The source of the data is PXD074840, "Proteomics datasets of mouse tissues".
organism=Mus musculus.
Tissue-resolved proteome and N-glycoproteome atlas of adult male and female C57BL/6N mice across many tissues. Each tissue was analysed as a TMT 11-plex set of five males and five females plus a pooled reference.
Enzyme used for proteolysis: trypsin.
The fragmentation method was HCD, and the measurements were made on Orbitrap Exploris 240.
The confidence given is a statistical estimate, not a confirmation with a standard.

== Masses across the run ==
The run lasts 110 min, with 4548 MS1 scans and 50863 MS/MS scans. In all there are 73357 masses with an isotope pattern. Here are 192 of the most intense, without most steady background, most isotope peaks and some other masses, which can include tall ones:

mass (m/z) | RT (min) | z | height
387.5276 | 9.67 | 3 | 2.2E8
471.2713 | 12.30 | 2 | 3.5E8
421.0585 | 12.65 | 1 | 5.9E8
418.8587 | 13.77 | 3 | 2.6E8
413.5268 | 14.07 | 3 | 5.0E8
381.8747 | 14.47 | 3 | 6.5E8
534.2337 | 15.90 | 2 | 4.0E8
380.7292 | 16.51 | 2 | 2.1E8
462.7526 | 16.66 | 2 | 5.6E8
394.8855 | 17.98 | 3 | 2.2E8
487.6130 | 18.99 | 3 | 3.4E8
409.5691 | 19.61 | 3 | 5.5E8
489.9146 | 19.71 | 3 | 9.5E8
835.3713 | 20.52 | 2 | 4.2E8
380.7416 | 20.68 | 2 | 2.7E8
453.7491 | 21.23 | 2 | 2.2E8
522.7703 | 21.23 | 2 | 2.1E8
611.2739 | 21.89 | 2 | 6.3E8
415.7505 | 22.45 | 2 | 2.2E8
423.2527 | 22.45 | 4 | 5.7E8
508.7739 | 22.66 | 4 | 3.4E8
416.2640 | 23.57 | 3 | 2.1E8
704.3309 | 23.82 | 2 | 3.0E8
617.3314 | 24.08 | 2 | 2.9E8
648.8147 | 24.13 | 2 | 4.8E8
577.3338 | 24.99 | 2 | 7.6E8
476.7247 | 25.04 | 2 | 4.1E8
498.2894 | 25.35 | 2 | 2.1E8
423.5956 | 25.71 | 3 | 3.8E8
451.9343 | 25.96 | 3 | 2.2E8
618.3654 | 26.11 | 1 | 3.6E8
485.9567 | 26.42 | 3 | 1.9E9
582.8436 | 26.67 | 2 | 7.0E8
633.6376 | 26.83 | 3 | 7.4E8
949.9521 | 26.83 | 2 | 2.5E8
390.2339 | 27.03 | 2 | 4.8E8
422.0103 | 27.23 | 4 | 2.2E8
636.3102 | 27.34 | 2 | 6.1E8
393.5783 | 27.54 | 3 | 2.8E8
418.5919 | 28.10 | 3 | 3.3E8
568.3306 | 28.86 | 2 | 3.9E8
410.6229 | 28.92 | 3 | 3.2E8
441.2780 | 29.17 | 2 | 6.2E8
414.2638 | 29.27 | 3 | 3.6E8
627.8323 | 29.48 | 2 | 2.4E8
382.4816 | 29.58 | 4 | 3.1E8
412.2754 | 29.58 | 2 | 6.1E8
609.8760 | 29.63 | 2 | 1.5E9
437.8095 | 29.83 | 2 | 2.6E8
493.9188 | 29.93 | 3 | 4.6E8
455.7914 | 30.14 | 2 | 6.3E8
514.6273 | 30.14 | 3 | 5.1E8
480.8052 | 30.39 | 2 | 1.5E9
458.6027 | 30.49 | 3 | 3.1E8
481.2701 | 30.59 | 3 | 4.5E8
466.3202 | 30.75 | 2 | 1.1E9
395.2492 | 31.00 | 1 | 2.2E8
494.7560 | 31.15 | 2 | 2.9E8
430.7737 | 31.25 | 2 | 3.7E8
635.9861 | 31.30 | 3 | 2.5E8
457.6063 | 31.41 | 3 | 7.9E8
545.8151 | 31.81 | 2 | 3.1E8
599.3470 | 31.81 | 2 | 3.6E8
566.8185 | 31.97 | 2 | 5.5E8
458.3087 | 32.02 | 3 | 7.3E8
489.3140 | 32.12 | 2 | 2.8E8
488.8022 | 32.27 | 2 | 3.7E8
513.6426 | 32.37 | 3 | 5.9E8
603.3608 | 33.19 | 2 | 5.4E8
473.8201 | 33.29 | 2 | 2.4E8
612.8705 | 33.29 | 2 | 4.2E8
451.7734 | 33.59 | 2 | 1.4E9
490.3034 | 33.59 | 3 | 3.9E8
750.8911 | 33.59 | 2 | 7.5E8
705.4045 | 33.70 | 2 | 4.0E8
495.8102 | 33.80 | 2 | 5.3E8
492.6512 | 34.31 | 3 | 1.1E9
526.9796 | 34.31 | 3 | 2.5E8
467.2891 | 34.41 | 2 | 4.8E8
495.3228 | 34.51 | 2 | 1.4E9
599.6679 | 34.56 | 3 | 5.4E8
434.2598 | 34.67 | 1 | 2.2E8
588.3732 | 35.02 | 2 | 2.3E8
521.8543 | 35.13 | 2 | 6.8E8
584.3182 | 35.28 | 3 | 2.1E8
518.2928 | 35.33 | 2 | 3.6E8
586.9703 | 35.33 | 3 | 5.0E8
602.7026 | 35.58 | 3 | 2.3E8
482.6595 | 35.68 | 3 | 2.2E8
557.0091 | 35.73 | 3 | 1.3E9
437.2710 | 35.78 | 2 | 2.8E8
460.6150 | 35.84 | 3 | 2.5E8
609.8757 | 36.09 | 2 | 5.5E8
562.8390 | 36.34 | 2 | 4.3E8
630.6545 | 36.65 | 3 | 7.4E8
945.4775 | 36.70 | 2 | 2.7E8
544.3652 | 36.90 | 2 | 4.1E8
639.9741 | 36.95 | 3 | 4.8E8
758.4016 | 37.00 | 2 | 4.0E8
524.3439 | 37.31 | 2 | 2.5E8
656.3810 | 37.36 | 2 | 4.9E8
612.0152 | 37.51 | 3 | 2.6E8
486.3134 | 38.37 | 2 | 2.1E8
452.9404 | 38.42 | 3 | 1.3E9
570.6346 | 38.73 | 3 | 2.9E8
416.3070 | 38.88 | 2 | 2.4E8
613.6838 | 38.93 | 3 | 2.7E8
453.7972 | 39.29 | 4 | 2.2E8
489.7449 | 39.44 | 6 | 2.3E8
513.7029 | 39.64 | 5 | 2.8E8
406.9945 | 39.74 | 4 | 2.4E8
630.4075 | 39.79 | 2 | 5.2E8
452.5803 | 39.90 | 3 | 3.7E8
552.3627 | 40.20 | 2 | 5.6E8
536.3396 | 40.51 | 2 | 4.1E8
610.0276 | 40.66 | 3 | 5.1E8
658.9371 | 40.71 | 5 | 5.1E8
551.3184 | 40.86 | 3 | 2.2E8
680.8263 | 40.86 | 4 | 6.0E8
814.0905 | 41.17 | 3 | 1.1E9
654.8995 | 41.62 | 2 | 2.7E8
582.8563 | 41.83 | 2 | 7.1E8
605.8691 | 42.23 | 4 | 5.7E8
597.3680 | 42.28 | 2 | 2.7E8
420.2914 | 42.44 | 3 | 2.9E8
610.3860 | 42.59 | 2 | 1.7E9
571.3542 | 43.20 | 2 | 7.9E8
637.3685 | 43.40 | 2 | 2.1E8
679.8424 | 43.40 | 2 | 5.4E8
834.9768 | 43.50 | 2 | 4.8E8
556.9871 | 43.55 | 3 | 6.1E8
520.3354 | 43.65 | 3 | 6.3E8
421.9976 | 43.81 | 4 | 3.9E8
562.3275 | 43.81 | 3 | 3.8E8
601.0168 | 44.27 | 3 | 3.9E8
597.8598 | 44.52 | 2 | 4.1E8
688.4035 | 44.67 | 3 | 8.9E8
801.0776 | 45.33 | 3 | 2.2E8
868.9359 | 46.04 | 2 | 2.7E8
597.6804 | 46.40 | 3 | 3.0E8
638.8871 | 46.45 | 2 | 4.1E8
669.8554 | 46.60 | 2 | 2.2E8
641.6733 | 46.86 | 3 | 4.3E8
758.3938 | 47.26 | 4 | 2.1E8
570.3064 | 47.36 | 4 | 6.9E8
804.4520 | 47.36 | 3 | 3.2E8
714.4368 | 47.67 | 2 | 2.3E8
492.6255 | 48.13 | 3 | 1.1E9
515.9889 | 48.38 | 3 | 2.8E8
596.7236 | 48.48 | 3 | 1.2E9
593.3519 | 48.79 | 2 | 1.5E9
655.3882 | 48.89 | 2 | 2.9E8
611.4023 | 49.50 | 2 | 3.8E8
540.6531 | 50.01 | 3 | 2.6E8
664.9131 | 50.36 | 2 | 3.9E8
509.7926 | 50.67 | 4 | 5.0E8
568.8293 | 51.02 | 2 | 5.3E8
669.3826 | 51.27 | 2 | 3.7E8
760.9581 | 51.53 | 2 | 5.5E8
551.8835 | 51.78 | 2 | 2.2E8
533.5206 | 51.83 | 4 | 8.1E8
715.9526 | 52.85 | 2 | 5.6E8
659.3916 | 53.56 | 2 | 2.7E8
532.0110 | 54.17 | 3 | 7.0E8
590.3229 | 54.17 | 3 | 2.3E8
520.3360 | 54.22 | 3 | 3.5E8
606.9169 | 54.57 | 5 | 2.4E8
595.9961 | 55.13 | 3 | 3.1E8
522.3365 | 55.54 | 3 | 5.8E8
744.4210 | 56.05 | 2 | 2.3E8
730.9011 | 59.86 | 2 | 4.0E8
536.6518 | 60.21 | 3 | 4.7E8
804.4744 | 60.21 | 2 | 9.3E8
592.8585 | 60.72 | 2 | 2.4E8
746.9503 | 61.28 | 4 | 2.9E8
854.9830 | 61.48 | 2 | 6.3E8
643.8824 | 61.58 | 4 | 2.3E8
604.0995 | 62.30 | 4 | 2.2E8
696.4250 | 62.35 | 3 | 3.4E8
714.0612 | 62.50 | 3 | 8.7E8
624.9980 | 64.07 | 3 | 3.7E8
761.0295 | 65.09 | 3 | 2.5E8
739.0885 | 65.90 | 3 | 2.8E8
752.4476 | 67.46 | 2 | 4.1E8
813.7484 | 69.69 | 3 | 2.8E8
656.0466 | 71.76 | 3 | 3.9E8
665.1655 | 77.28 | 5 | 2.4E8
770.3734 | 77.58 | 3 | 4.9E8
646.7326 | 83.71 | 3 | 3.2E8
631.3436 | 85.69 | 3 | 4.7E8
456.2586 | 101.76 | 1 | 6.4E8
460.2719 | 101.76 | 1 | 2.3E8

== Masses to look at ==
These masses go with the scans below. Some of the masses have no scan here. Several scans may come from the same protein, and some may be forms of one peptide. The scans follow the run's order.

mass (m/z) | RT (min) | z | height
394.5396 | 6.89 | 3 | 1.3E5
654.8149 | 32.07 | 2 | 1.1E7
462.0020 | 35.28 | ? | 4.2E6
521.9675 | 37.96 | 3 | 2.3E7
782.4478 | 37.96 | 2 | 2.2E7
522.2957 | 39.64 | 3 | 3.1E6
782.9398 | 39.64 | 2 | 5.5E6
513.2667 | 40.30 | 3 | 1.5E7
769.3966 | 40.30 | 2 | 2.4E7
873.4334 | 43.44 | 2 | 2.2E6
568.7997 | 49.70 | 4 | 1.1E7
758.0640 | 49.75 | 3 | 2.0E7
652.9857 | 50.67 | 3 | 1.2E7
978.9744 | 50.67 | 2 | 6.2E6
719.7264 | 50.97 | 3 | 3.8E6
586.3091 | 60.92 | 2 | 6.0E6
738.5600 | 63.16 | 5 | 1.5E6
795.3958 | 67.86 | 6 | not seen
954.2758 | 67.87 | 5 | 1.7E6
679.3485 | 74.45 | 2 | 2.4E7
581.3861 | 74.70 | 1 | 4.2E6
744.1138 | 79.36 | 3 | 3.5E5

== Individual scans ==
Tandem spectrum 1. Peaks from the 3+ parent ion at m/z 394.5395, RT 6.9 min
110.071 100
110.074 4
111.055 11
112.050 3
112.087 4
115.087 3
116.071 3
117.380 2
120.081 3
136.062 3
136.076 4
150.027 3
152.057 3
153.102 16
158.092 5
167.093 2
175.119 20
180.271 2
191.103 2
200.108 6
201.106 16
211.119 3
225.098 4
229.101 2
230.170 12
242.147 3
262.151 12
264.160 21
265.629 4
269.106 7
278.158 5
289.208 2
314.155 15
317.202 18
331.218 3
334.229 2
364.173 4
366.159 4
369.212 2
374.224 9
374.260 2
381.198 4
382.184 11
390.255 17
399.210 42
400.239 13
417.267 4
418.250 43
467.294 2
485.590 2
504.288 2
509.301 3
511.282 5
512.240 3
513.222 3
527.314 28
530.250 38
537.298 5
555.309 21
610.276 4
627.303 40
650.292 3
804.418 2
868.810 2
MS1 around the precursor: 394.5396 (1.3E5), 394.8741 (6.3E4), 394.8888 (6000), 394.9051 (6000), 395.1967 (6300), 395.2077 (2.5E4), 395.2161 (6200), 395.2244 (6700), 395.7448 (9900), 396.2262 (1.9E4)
What each peak is: 110.071 (imm H); 112.087 (imm R-NH3); 158.092 (y1-NH3); 175.119 (y1); 191.103 (y3-H2O^2); 200.108 (y3^2); 201.106 (internal PM-CO); 225.098 (internal HS); 229.101 (internal PM); 230.170 (tag ion); 262.151 (y2); 265.629 (y4^2); 269.106 (internal MH); 278.158 (b3^2); 289.208 (a1); 314.155 (y5^2); 317.202 (b1); 366.159 (internal HPM); 381.198 (y3-H2O); 382.184 (y3-NH3); 390.255 (a2); 399.210 (y3); 400.239 (b2-H2O); 418.250 (b2); 512.240 (y4-H2O); 513.222 (y4-NH3); 527.314 (a3); 530.250 (y4); 537.298 (b3-H2O); 555.309 (b3); 610.276 (y5-NH3); 627.303 (y5)
Proposed peptide: (+229.16)-STHPMHSR 99%
Source protein: Hemopexin (Hpx, Q91X72)

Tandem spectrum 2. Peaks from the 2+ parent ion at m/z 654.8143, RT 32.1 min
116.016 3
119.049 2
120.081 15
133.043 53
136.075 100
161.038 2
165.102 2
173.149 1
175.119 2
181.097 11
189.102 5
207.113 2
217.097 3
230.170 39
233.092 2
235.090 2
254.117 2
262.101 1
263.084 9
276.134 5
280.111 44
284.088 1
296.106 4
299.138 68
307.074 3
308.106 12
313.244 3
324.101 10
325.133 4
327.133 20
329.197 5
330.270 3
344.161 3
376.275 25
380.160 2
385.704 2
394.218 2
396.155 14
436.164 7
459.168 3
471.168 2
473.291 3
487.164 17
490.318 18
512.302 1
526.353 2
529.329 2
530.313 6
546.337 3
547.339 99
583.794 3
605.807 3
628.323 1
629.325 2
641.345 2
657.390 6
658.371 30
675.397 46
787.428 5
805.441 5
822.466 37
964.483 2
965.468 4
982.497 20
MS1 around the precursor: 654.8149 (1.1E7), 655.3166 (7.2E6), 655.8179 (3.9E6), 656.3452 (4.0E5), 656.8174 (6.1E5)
What each peak is: 120.081 (imm F); 133.043 (imm C(cam)); 136.075 (imm Y); 230.170 (tag ion); 276.134 (internal FQ); 280.111 (internal C(+57.02)F-CO); 296.106 (internal YC(+57.02)-CO); 299.138 (a2); 308.106 (internal C(+57.02)F); 324.101 (internal YC(+57.02)); 327.133 (b2); 376.275 (y1); 436.164 (internal C(+57.02)FQ); 459.168 (a3); 471.168 (internal YC(+57.02)F); 473.291 (y2-NH3); 487.164 (b3); 490.318 (y2); 529.329 (y3-H2O); 530.313 (y3-NH3); 547.339 (y3); 657.390 (y4-H2O); 658.371 (y4-NH3); 675.397 (y4); 805.441 (y5-NH3); 822.466 (y5); 965.468 (y6-NH3); 982.497 (y6)
Proposed peptide: YYC(+57.02)FQGNK(+229.16) 99%
Source protein: Hemopexin (Hpx, Q91X72)

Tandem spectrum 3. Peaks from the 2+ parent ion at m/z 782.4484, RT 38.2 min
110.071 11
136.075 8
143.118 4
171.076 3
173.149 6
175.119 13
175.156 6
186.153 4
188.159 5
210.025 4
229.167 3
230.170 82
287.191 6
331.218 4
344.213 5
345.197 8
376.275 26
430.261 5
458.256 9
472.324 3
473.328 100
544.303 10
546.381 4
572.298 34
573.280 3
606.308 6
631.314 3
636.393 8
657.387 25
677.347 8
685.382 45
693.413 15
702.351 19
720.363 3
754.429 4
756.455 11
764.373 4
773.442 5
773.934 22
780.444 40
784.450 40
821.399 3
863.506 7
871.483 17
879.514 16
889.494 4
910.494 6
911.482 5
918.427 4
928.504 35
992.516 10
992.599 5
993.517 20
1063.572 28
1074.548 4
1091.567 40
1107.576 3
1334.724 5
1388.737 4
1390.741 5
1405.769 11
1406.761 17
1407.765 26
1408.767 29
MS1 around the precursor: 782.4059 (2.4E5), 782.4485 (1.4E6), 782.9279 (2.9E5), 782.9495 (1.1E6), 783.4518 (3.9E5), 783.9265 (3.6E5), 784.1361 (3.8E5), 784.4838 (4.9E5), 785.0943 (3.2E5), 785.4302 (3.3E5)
What each peak is: 136.075 (imm Y); 230.170 (tag ion); 287.191 (b1); 344.213 (b2); 376.275 (y1); 430.261 (a3); 458.256 (b3); 473.328 (y2); 544.303 (a4); 572.298 (b4); 636.393 (y3); 657.387 (a5); 685.382 (b5); 693.413 (y4); 756.455 (a6); 773.442 (prec-H2O^2); 773.934 (prec-NH3^2); 780.444 (y5); 784.450 (b6); 871.483 (b7); 879.514 (y6); 910.494 (b8-H2O); 911.482 (b8-NH3); 928.504 (b8); 992.599 (y7); 1063.572 (a9); 1074.548 (b9-NH3); 1091.567 (b9)
Proposed peptide: (+229.16)-GGNNLVSGYPK(+229.16) 99%
Source protein: Hemopexin (Hpx, Q91X72)

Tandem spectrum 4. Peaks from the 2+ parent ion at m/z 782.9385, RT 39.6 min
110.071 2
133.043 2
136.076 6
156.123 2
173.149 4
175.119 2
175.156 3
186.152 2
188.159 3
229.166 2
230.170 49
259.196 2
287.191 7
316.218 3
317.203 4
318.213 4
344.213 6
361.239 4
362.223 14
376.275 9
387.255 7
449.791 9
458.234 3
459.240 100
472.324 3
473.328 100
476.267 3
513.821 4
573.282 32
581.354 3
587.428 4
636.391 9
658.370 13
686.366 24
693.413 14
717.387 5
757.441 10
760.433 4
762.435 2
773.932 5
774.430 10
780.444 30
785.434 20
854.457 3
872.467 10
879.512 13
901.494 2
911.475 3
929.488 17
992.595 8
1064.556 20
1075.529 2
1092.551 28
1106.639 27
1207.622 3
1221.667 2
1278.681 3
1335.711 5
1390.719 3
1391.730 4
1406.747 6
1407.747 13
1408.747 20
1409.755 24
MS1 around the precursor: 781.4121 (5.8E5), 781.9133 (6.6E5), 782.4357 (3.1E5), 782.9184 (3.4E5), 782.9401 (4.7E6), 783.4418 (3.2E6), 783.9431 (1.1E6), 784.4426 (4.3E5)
Compared with scan 3, the neutral mass is about 0.98 Da heavier. The peaks in common include that scan's b2, y1, y2, y3, y4, y5, y6 and y7. Moved by the same mass: that scan's b3 to 459.240, b4 to 573.282, b5 to 686.366, b6 to 785.434, b7 to 872.467.
What each peak is: 136.076 (imm Y); 230.170 (tag ion); 259.196 (a1); 287.191 (b1); 316.218 (a2); 344.213 (b2); 376.275 (y1); 459.240 (b3); 473.328 (y2); 573.282 (b4); 636.391 (y3); 658.370 (a5); 686.366 (b5); 693.413 (y4); 757.441 (a6); 762.435 (y5-H2O); 773.932 (prec-H2O^2); 774.430 (prec-NH3^2); 780.444 (y5); 785.434 (b6); 854.457 (b7-H2O); 872.467 (b7); 879.512 (y6); 901.494 (a8); 911.475 (b8-H2O); 929.488 (b8); 992.595 (y7); 1064.556 (a9); 1075.529 (b9-NH3); 1092.551 (b9); 1106.639 (y8); 1221.667 (y9); 1278.681 (y10)
Proposed peptide: (+229.16)-GGN(+0.98)NLVSGYPK(+229.16) 99%
Source protein: Hemopexin (Hpx, Q91X72)

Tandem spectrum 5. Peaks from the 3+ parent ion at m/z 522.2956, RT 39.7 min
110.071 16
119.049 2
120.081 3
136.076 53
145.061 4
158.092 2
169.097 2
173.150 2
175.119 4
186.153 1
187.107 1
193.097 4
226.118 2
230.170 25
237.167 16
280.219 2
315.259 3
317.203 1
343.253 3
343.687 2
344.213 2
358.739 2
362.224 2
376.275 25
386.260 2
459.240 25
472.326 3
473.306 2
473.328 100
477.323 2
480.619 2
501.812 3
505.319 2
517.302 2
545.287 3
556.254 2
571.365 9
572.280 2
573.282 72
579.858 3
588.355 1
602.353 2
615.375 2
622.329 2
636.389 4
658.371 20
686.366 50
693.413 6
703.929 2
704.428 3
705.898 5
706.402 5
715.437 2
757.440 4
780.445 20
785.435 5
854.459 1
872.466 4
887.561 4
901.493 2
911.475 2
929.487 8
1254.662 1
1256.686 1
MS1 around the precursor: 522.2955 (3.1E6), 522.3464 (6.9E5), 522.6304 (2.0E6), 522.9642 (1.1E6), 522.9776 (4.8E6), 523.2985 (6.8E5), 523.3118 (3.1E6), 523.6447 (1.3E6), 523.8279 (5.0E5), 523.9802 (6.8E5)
The same neutral mass as scan 4, at another charge and at about the same time. Recurring here: scan 4's b6, b7, b8, y1, y2, y3, y4 and y5.
What each peak is: 136.076 (imm Y); 145.061 (internal SG); 169.097 (internal VS-H2O); 187.107 (internal VS); 230.170 (tag ion); 237.167 (y2^2); 344.213 (b2); 376.275 (y1); 459.240 (b3); 473.328 (y2); 545.287 (a4); 556.254 (b4-NH3); 573.282 (b4); 636.389 (y3); 658.371 (a5); 686.366 (b5); 693.413 (y4); 757.440 (a6); 780.445 (y5); 785.435 (b6); 854.459 (b7-H2O); 872.466 (b7); 901.493 (a8); 911.475 (b8-H2O); 929.487 (b8)
Proposed peptide: (+229.16)-GGN(+0.98)NLVSGYPK(+229.16) 98%
Source protein: Hemopexin (Hpx, Q91X72)

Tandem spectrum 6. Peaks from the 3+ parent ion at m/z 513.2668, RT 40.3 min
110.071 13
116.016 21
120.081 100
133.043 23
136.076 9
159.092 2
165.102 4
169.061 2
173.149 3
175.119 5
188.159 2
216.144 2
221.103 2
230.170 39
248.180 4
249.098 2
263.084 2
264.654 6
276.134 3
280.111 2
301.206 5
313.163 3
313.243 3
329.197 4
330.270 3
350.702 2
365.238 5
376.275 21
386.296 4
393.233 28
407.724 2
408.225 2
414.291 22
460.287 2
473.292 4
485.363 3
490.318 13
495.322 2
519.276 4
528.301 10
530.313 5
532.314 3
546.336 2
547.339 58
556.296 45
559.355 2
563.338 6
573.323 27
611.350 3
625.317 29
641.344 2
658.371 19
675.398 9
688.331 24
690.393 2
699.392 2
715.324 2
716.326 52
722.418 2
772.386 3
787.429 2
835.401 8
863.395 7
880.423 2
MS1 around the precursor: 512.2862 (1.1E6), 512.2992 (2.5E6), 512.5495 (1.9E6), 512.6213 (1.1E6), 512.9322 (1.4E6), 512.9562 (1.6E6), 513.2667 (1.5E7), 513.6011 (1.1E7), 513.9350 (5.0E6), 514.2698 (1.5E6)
Relative to scan 2, this peptide measures about 229.16 Da heavier. Shared peaks include that scan's y1, y2, y3 and y4. Shifted by that mass: scan 2's b2 to 556.296, b3 to 716.326.
What each peak is: 120.081 (imm F); 133.043 (imm C(cam)); 136.076 (imm Y); 230.170 (tag ion); 276.134 (internal FQ); 365.238 (a1); 376.275 (y1); 393.233 (b1); 473.292 (y2-NH3); 490.318 (y2); 528.301 (a2); 530.313 (y3-NH3); 547.339 (y3); 556.296 (b2); 658.371 (y4-NH3); 675.398 (y4); 688.331 (a3); 716.326 (b3); 835.401 (a4); 863.395 (b4)
Proposed peptide: (+229.16)-YYC(+57.02)FQGNK(+229.16) 99%
Source protein: Hemopexin (Hpx, Q91X72)

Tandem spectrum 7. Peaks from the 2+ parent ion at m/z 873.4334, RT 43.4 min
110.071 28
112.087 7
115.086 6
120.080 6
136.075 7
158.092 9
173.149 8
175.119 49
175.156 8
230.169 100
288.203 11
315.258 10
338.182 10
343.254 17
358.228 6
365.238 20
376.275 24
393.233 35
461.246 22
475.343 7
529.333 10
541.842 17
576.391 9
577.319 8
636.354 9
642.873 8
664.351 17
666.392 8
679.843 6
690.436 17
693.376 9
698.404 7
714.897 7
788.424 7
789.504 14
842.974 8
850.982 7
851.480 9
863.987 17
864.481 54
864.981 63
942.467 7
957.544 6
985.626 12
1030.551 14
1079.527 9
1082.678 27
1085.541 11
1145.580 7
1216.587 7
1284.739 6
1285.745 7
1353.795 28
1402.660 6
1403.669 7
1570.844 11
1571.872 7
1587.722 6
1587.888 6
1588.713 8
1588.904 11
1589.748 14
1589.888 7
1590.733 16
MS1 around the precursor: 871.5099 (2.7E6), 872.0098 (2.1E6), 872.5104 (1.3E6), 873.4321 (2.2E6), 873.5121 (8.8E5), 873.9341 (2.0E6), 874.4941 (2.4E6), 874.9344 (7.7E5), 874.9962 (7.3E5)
What each peak is: 110.071 (imm H); 112.087 (imm R-NH3); 120.080 (imm F); 136.075 (imm Y); 158.092 (y1-NH3); 175.119 (y1); 230.169 (tag ion); 358.228 (b2); 693.376 (b5); 1085.541 (b9)
Proposed peptide: (+229.16)-GATYAFTGSHYWR 90%
Source protein: Hemopexin (Hpx, Q91X72)

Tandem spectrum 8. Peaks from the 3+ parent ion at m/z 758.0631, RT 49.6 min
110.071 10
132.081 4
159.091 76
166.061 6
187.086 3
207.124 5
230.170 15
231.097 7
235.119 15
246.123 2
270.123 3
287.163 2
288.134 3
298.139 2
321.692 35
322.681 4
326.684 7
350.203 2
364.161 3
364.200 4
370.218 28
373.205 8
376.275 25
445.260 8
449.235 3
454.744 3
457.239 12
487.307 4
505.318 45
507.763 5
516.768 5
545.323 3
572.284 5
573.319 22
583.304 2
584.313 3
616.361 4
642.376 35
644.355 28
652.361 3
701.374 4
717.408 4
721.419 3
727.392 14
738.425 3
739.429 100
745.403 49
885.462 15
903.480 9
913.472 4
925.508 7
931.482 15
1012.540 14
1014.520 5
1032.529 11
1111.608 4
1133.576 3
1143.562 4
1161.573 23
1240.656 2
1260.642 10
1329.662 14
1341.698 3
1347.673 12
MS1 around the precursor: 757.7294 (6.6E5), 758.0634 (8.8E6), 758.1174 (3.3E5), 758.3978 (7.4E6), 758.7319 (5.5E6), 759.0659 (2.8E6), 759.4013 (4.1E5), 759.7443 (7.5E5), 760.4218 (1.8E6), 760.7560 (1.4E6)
What each peak is: 110.071 (imm H); 159.091 (imm W); 207.124 (internal PH-CO); 230.170 (tag ion); 231.097 (internal TE); 235.119 (internal PH); 270.123 (internal TW-H2O); 288.134 (internal TW); 321.692 (y3^2); 364.161 (internal PHE); 370.218 (y4^2); 376.275 (y1); 445.260 (b3); 454.744 (y5-NH3^2); 487.307 (y2-H2O); 505.318 (y2); 545.323 (a4); 573.319 (b4); 616.361 (a5); 642.376 (y3); 644.355 (b5); 717.408 (a6); 721.419 (y4-H2O); 727.392 (b6-H2O); 739.429 (y4); 745.403 (b6); 913.472 (b7-H2O); 925.508 (y5); 931.482 (b7); 1012.540 (y6); 1014.520 (b8-H2O); 1032.529 (b8); 1111.608 (y7); 1133.576 (a9); 1143.562 (b9-H2O); 1161.573 (b9); 1240.656 (y8); 1260.642 (b10); 1329.662 (b11-H2O); 1341.698 (y9); 1347.673 (b11)
Proposed peptide: (+229.16)-SGAQATWTEVSWPHEK(+229.16) 99%
Source protein: Hemopexin (Hpx, Q91X72)

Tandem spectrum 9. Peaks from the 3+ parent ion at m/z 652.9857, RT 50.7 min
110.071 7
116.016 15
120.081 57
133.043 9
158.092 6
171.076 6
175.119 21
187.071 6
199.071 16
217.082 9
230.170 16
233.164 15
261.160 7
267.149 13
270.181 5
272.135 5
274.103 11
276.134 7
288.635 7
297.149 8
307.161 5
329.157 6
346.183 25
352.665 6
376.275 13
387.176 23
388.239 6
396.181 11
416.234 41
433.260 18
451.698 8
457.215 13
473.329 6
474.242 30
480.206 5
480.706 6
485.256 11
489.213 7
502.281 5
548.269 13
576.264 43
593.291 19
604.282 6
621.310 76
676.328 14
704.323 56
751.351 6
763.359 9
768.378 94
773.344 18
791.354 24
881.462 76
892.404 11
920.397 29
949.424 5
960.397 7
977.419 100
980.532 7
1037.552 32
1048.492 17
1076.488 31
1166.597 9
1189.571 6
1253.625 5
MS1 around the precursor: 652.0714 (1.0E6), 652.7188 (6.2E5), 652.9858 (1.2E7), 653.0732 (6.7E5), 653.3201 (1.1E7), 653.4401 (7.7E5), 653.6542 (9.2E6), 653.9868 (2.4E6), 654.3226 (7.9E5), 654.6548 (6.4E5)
What each peak is: 120.081 (imm F); 133.043 (imm C(cam)); 158.092 (y1-NH3); 175.119 (y1); 187.071 (internal EG); 199.071 (internal SE-H2O); 217.082 (internal SE); 230.170 (tag ion); 233.164 (internal LF-CO); 261.160 (internal LF); 270.181 (internal GVL); 272.135 (y2-NH3); 274.103 (internal SEG); 276.134 (internal FQ); 329.157 (y3-NH3); 346.183 (y3); 388.239 (a2); 416.234 (b2); 457.215 (y4-NH3); 474.242 (y4); 548.269 (a3); 576.264 (b3); 604.282 (y5-NH3); 621.310 (y5); 676.328 (a4); 704.323 (b4); 751.351 (y6-NH3); 763.359 (a5); 768.378 (y6); 773.344 (b5-H2O); 791.354 (b5); 881.462 (y7); 892.404 (a6); 920.397 (b6); 949.424 (a7); 960.397 (b7-NH3); 977.419 (b7); 980.532 (y8); 1037.552 (y9); 1048.492 (a8); 1076.488 (b8); 1166.597 (y10); 1189.571 (b9); 1253.625 (y11)
Proposed peptide: (+229.16)-GEC(+57.02)QSEGVLFFQGNR 99%
Source protein: Hemopexin (Hpx, Q91X72)

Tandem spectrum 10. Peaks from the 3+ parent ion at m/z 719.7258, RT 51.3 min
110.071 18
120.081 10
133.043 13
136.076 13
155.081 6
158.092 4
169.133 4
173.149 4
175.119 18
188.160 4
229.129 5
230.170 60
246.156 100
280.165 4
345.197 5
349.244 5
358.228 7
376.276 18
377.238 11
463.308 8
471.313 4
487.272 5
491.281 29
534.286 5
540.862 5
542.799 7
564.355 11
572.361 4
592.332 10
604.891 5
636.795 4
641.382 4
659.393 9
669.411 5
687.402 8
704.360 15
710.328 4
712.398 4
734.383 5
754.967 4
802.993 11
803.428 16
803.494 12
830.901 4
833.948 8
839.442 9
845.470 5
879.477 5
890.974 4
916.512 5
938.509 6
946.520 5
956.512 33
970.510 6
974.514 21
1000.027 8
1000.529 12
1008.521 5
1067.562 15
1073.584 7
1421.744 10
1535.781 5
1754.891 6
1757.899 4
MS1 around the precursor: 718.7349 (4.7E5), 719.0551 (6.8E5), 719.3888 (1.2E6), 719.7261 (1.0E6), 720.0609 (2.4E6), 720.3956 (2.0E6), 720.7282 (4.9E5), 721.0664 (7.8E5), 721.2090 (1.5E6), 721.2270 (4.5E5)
What each peak is: 120.081 (imm F); 136.076 (imm Y); 158.092 (y1-NH3); 175.119 (y1); 229.129 (y2-NH3); 230.170 (tag ion); 246.156 (y2); 349.244 (a1); 377.238 (b1); 491.281 (b2); 534.286 (y9-NH3^2); 542.799 (y9^2); 592.332 (y10^2); 687.402 (b4); 712.398 (b11^2); 734.383 (y6); 833.948 (y15^2); 845.470 (b6); 890.974 (y16^2); 946.520 (a7); 956.512 (b15^2); 970.510 (y8-NH3); 974.514 (b7); 1067.562 (y9-NH3); 1073.584 (b8)
Proposed peptide: (+229.16)-FNPVTGEVPPRYPLDAR 99%
Source protein: Hemopexin (Hpx, Q91X72)

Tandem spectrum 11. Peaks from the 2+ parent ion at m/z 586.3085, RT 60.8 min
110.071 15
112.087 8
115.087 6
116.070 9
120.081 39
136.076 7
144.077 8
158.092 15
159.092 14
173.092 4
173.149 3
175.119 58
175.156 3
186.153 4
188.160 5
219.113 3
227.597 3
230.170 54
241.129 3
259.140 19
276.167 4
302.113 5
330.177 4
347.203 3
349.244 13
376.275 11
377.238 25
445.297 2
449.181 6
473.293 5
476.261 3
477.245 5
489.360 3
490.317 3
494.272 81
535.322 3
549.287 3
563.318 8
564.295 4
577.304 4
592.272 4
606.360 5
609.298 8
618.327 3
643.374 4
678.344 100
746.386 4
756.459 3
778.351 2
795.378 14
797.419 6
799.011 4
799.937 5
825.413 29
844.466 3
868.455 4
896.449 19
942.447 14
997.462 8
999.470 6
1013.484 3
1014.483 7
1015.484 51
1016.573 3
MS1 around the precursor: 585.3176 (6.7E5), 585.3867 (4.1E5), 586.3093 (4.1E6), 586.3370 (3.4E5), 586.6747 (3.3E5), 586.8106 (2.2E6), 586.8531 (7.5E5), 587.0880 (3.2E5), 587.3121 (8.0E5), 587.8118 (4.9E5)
What each peak is: 112.087 (imm R-NH3); 120.081 (imm F); 158.092 (y1-NH3); 159.092 (imm W); 173.092 (internal AT); 175.119 (y1); 219.113 (internal FA); 230.170 (tag ion); 259.140 (y2-NH3); 276.167 (y2); 302.113 (internal WD); 330.177 (y3-NH3); 347.203 (y3); 349.244 (a1); 377.238 (b1); 449.181 (internal WDF); 476.261 (y4-H2O); 477.245 (y4-NH3); 494.272 (y4); 535.322 (a2); 563.318 (b2); 577.304 (prec-H2O^2); 592.272 (y5-NH3); 609.298 (y5); 678.344 (b3); 778.351 (y6-NH3); 795.378 (y6); 797.419 (a4); 825.413 (b4); 868.455 (a5); 896.449 (b5)
Proposed peptide: (+229.16)-FWDFATR 99%
Source protein: Hemopexin (Hpx, Q91X72)

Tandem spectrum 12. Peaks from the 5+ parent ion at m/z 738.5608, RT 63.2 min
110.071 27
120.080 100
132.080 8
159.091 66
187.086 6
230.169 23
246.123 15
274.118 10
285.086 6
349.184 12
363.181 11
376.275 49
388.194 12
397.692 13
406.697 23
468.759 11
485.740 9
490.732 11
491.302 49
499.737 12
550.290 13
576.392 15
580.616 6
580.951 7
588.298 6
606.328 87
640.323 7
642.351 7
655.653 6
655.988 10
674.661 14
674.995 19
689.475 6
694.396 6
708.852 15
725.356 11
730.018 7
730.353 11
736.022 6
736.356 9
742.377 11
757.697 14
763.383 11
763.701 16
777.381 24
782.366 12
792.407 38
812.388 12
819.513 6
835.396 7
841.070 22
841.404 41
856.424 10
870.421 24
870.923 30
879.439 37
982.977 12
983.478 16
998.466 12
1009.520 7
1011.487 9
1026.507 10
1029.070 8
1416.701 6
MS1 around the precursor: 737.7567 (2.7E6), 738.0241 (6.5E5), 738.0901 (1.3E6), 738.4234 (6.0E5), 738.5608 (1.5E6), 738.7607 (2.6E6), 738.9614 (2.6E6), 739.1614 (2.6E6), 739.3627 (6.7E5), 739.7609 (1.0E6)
What each peak is: 110.071 (imm H); 120.080 (imm F); 159.091 (imm W); 230.169 (tag ion); 246.123 (internal SW-CO); 274.118 (internal SW); 363.181 (b4^2); 376.275 (y1); 388.194 (y4-NH3^2); 397.692 (b5-H2O^2); 406.697 (b5^2); 490.732 (b6-H2O^2); 491.302 (y2); 499.737 (b6^2); 580.616 (b12^3); 580.951 (b12^3 isotope); 588.298 (b3); 606.328 (y3); 640.323 (b9^2); 655.653 (b14^3); 655.988 (b14^3 isotope); 674.661 (b15^3); 674.995 (b15^3 isotope); 708.852 (b10^2); 725.356 (b4); 736.022 (b17^3); 736.356 (b17^3 isotope); 742.377 (internal PIAHHW); 777.381 (b11^2); 792.407 (y4); 812.388 (b5); 841.070 (b20^3); 841.404 (b20^3 isotope); 870.421 (b12^2); 870.923 (b12^2 isotope); 879.439 (y5); 982.977 (b14^2); 983.478 (b14^2 isotope); 998.466 (b6); 1011.487 (b15^2); 1026.507 (y6); 1416.701 (b10)
Proposed peptide: (+229.16)-DGWHSWPIAHHWPQGPSTVDAAFSWDDK(+229.16) 99%
Source protein: Hemopexin (Hpx, Q91X72)

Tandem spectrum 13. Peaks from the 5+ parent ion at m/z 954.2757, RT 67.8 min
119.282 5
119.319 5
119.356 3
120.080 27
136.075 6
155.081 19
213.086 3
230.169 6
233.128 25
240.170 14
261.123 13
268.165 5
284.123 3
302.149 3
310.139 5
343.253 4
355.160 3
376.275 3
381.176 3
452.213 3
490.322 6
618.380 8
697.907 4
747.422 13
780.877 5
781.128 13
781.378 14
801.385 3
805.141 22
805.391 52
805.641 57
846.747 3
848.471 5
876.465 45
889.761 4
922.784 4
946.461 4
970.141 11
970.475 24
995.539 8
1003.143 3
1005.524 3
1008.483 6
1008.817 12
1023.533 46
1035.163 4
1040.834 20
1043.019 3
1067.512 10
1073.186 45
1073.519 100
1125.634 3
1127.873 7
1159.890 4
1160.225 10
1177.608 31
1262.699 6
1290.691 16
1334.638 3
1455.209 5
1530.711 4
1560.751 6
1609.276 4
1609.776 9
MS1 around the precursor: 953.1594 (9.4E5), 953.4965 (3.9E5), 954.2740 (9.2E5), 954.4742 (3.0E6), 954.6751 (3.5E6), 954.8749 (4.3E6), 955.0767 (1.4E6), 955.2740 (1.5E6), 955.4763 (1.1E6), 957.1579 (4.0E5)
What each peak is: 120.080 (imm F); 136.075 (imm Y); 230.169 (tag ion); 268.165 (internal PGI); 284.123 (internal PDA); 302.149 (internal FPG); 310.139 (internal PPD); 343.253 (b1); 355.160 (internal PDAA); 376.275 (y1); 381.176 (internal PPDA); 452.213 (internal PPDAA); 490.322 (b2); 618.380 (b3); 697.907 (y10^2); 747.422 (b4); 846.747 (y19^3); 848.471 (a5); 876.465 (b5); 889.761 (y20^3); 922.784 (y21^3); 946.461 (y22^3); 970.141 (y23^3); 970.475 (y23^3 isotope); 995.539 (a6); 1005.524 (b6-H2O); 1008.483 (y24^3); 1008.817 (y24^3 isotope); 1023.533 (b6); 1040.834 (y25^3); 1043.019 (y16^2); 1073.186 (y26^3); 1073.519 (y26^3 isotope); 1125.634 (y7); 1159.890 (y28^3); 1160.225 (y28^3 isotope); 1177.608 (b8); 1262.699 (a9); 1290.691 (b9); 1560.751 (y25^2); 1609.276 (y26^2); 1609.776 (y26^2 isotope)
Proposed peptide: (+229.16)-LFQEEFPGIPYPPDAAVEC(+57.02)HRGEC(+57.02)QSEGVLFFQGNRK(+229.16) 99%
Source protein: Hemopexin (Hpx, Q91X72)

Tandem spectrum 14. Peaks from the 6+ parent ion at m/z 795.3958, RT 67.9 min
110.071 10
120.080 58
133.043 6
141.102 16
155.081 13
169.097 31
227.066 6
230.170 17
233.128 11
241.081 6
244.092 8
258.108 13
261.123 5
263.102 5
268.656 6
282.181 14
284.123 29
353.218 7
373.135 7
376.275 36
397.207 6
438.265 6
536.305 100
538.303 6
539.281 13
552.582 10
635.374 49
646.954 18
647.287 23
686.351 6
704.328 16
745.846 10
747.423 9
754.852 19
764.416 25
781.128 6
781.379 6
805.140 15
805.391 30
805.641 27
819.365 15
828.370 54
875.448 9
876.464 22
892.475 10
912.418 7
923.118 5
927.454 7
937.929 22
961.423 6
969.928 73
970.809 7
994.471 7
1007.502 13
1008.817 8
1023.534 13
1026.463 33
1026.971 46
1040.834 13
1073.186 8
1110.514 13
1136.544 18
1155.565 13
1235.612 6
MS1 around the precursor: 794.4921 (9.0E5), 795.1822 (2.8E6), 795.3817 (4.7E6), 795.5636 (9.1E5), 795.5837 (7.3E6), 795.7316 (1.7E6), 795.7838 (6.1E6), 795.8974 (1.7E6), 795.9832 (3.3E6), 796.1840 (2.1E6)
Same neutral mass as scan 13, at another charge and at about the same time. The peaks in common include scan 13's b4, b5, b6, y1, y25^3 and y26^3.
What each peak is: 110.071 (imm H); 120.080 (imm F); 133.043 (imm C(cam)); 230.170 (tag ion); 376.275 (y1); 747.423 (b4); 876.464 (b5); 1023.534 (b6); 1040.834 (y25^3); 1073.186 (y26^3)
Proposed peptide: (+229.16)-LFQEEFPGIPYPPDAAVEC(+57.02)HRGEC(+57.02)QSEGVLFFQGNRK(+229.16) 60%; alternatively none of these 40%
Source protein: Hemopexin (Hpx, Q91X72), if the peptide is right
Likely also present: (+229.16)-AHC(+57.02)LSEVEHDTM(+15.99)PADLPAIAADFVEDQEVC(+57.02)K(+229.16) (5+), giving 438.265 (b2); 536.305 (y2); 635.374 (y3); 764.416 (y4); 892.475 (y5); 927.454 (b6); 1007.502 (y6); 1136.544 (y7); 1155.565 (b8); 1235.612 (y8)

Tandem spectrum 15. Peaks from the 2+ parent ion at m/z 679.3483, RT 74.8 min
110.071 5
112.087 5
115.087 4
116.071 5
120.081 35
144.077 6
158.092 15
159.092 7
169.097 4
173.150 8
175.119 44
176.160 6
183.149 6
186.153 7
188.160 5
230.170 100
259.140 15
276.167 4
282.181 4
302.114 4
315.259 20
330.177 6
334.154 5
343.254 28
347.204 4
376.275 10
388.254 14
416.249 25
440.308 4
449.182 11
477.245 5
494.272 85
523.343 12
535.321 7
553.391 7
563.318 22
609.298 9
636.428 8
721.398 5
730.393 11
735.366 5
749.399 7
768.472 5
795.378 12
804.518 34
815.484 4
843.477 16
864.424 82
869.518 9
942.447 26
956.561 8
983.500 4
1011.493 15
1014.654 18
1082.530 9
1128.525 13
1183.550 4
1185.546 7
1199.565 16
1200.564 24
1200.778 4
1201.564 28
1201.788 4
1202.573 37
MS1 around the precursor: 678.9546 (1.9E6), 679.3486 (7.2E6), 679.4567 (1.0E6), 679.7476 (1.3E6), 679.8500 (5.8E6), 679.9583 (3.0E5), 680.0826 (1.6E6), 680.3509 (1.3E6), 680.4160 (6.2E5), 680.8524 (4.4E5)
Compared with scan 11, the neutral mass is about 186.08 Da heavier. Recurring here: scan 11's y1, y2, y3, y4, y5 and y6. Moved by the same mass: scan 11's b1 to 563.318 (b2 here), b2 to 749.399 (b3 here), b3 to 864.424 (b4 here), b4 to 1011.493 (b5 here), b5 to 1082.530 (b6 here).
What each peak is: 112.087 (imm R-NH3); 120.081 (imm F); 158.092 (y1-NH3); 159.092 (imm W); 175.119 (y1); 230.170 (tag ion); 259.140 (y2-NH3); 276.167 (y2); 302.114 (internal WD); 330.177 (y3-NH3); 334.154 (internal FW); 347.204 (y3); 388.254 (a1); 416.249 (b1); 449.182 (internal FWD); 477.245 (y4-NH3); 494.272 (y4); 535.321 (a2); 563.318 (b2); 609.298 (y5); 721.398 (a3); 749.399 (b3); 795.378 (y6); 864.424 (b4); 942.447 (y7); 983.500 (a5); 1011.493 (b5); 1082.530 (b6)
Proposed peptide: (+229.16)-WFWDFATR 99%
Source protein: Hemopexin (Hpx, Q91X72)
Likely also present: (+229.16)-LPLPALFK(+229.16) (2+), giving 376.275 (y1); 440.308 (b2); 523.343 (y2); 553.391 (b3); 636.428 (y3); 804.518 (y5); 1014.654 (y7)

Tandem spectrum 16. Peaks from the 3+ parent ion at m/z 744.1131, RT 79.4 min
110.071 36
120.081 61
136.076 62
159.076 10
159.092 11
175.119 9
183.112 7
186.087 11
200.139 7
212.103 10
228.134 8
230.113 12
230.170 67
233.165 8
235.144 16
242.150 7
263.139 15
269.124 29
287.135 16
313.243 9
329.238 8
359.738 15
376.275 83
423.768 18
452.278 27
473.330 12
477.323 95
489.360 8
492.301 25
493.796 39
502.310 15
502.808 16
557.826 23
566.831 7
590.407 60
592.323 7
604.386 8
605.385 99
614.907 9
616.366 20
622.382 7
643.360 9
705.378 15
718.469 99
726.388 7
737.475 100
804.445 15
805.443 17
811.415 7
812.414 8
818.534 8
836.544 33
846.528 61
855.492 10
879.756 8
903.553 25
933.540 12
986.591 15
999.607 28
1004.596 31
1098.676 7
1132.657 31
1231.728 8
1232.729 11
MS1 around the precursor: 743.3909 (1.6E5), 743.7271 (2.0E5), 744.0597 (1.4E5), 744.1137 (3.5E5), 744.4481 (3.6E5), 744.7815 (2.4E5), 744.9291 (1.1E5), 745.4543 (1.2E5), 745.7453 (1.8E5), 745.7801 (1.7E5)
What each peak is: 120.081 (imm F); 136.076 (imm Y); 159.076 (internal GT); 186.087 (internal QG); 200.139 (internal QV-CO); 212.103 (internal TQ-H2O); 228.134 (internal QV); 230.113 (internal TQ); 230.170 (tag ion); 235.144 (internal VY-CO); 242.150 (internal IQ); 263.139 (internal VY); 269.124 (internal QGT-H2O); 287.135 (internal QGT); 329.238 (b1); 376.275 (y1); 477.323 (y2); 492.301 (b2); 590.407 (y3); 605.385 (b3); 718.469 (b4); 737.475 (y4); 818.534 (y5-H2O); 836.544 (y5); 846.528 (b5); 903.553 (b6); 986.591 (b7-H2O); 999.607 (y6); 1004.596 (b7); 1098.676 (y7); 1132.657 (b8); 1231.728 (b9); 1232.729 (b9 isotope)
Proposed peptide: (+229.16)-VYLIQGTQVYVFLTK(+229.16) 99%
Source protein: Hemopexin (Hpx, Q91X72)

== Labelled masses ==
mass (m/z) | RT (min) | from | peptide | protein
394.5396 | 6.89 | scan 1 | (+229.16)-STHPMHSR | Hpx
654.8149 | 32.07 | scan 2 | YYC(+57.02)FQGNK(+229.16) | Hpx
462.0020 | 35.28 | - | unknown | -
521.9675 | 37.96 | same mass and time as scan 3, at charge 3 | (+229.16)-GGNNLVSGYPK(+229.16) | Hpx
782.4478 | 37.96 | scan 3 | (+229.16)-GGNNLVSGYPK(+229.16) | Hpx
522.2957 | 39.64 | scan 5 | (+229.16)-GGN(+0.98)NLVSGYPK(+229.16) | Hpx
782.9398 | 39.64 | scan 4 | (+229.16)-GGN(+0.98)NLVSGYPK(+229.16) | Hpx
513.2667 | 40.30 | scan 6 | (+229.16)-YYC(+57.02)FQGNK(+229.16) | Hpx
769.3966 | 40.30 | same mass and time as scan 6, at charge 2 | (+229.16)-YYC(+57.02)FQGNK(+229.16) | Hpx
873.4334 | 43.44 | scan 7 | (+229.16)-GATYAFTGSHYWR | Hpx
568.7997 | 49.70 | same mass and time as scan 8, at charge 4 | (+229.16)-SGAQATWTEVSWPHEK(+229.16) | Hpx
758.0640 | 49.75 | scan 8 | (+229.16)-SGAQATWTEVSWPHEK(+229.16) | Hpx
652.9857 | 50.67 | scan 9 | (+229.16)-GEC(+57.02)QSEGVLFFQGNR | Hpx
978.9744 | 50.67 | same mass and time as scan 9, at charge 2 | (+229.16)-GEC(+57.02)QSEGVLFFQGNR | Hpx
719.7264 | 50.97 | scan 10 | (+229.16)-FNPVTGEVPPRYPLDAR | Hpx
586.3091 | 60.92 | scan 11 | (+229.16)-FWDFATR | Hpx
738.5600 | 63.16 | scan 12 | (+229.16)-DGWHSWPIAHHWPQGPSTVDAAFSWDDK(+229.16) | Hpx
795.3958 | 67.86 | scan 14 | (+229.16)-LFQEEFPGIPYPPDAAVEC(+57.02)HRGEC(+57.02)QSEGVLFFQGNRK(+229.16) (uncertain) | Hpx, if the peptide is right
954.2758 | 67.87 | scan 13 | (+229.16)-LFQEEFPGIPYPPDAAVEC(+57.02)HRGEC(+57.02)QSEGVLFFQGNRK(+229.16) | Hpx
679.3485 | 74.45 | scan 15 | (+229.16)-WFWDFATR | Hpx
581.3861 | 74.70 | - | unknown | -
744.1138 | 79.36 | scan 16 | (+229.16)-VYLIQGTQVYVFLTK(+229.16) | Hpx

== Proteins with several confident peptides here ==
- Scans 1, 2, 3, 4, 5, 6, 7, 8, 9, 10, 11, 12, 13, 15 and 16: 12 peptides of Hemopexin (Hpx, Q91X72). These scans cover residues 130-174, 197-204, 208-224, 247-254, 270-282, 288-341 and 385-400 of its 460 residues. Scan 14 may belong here too.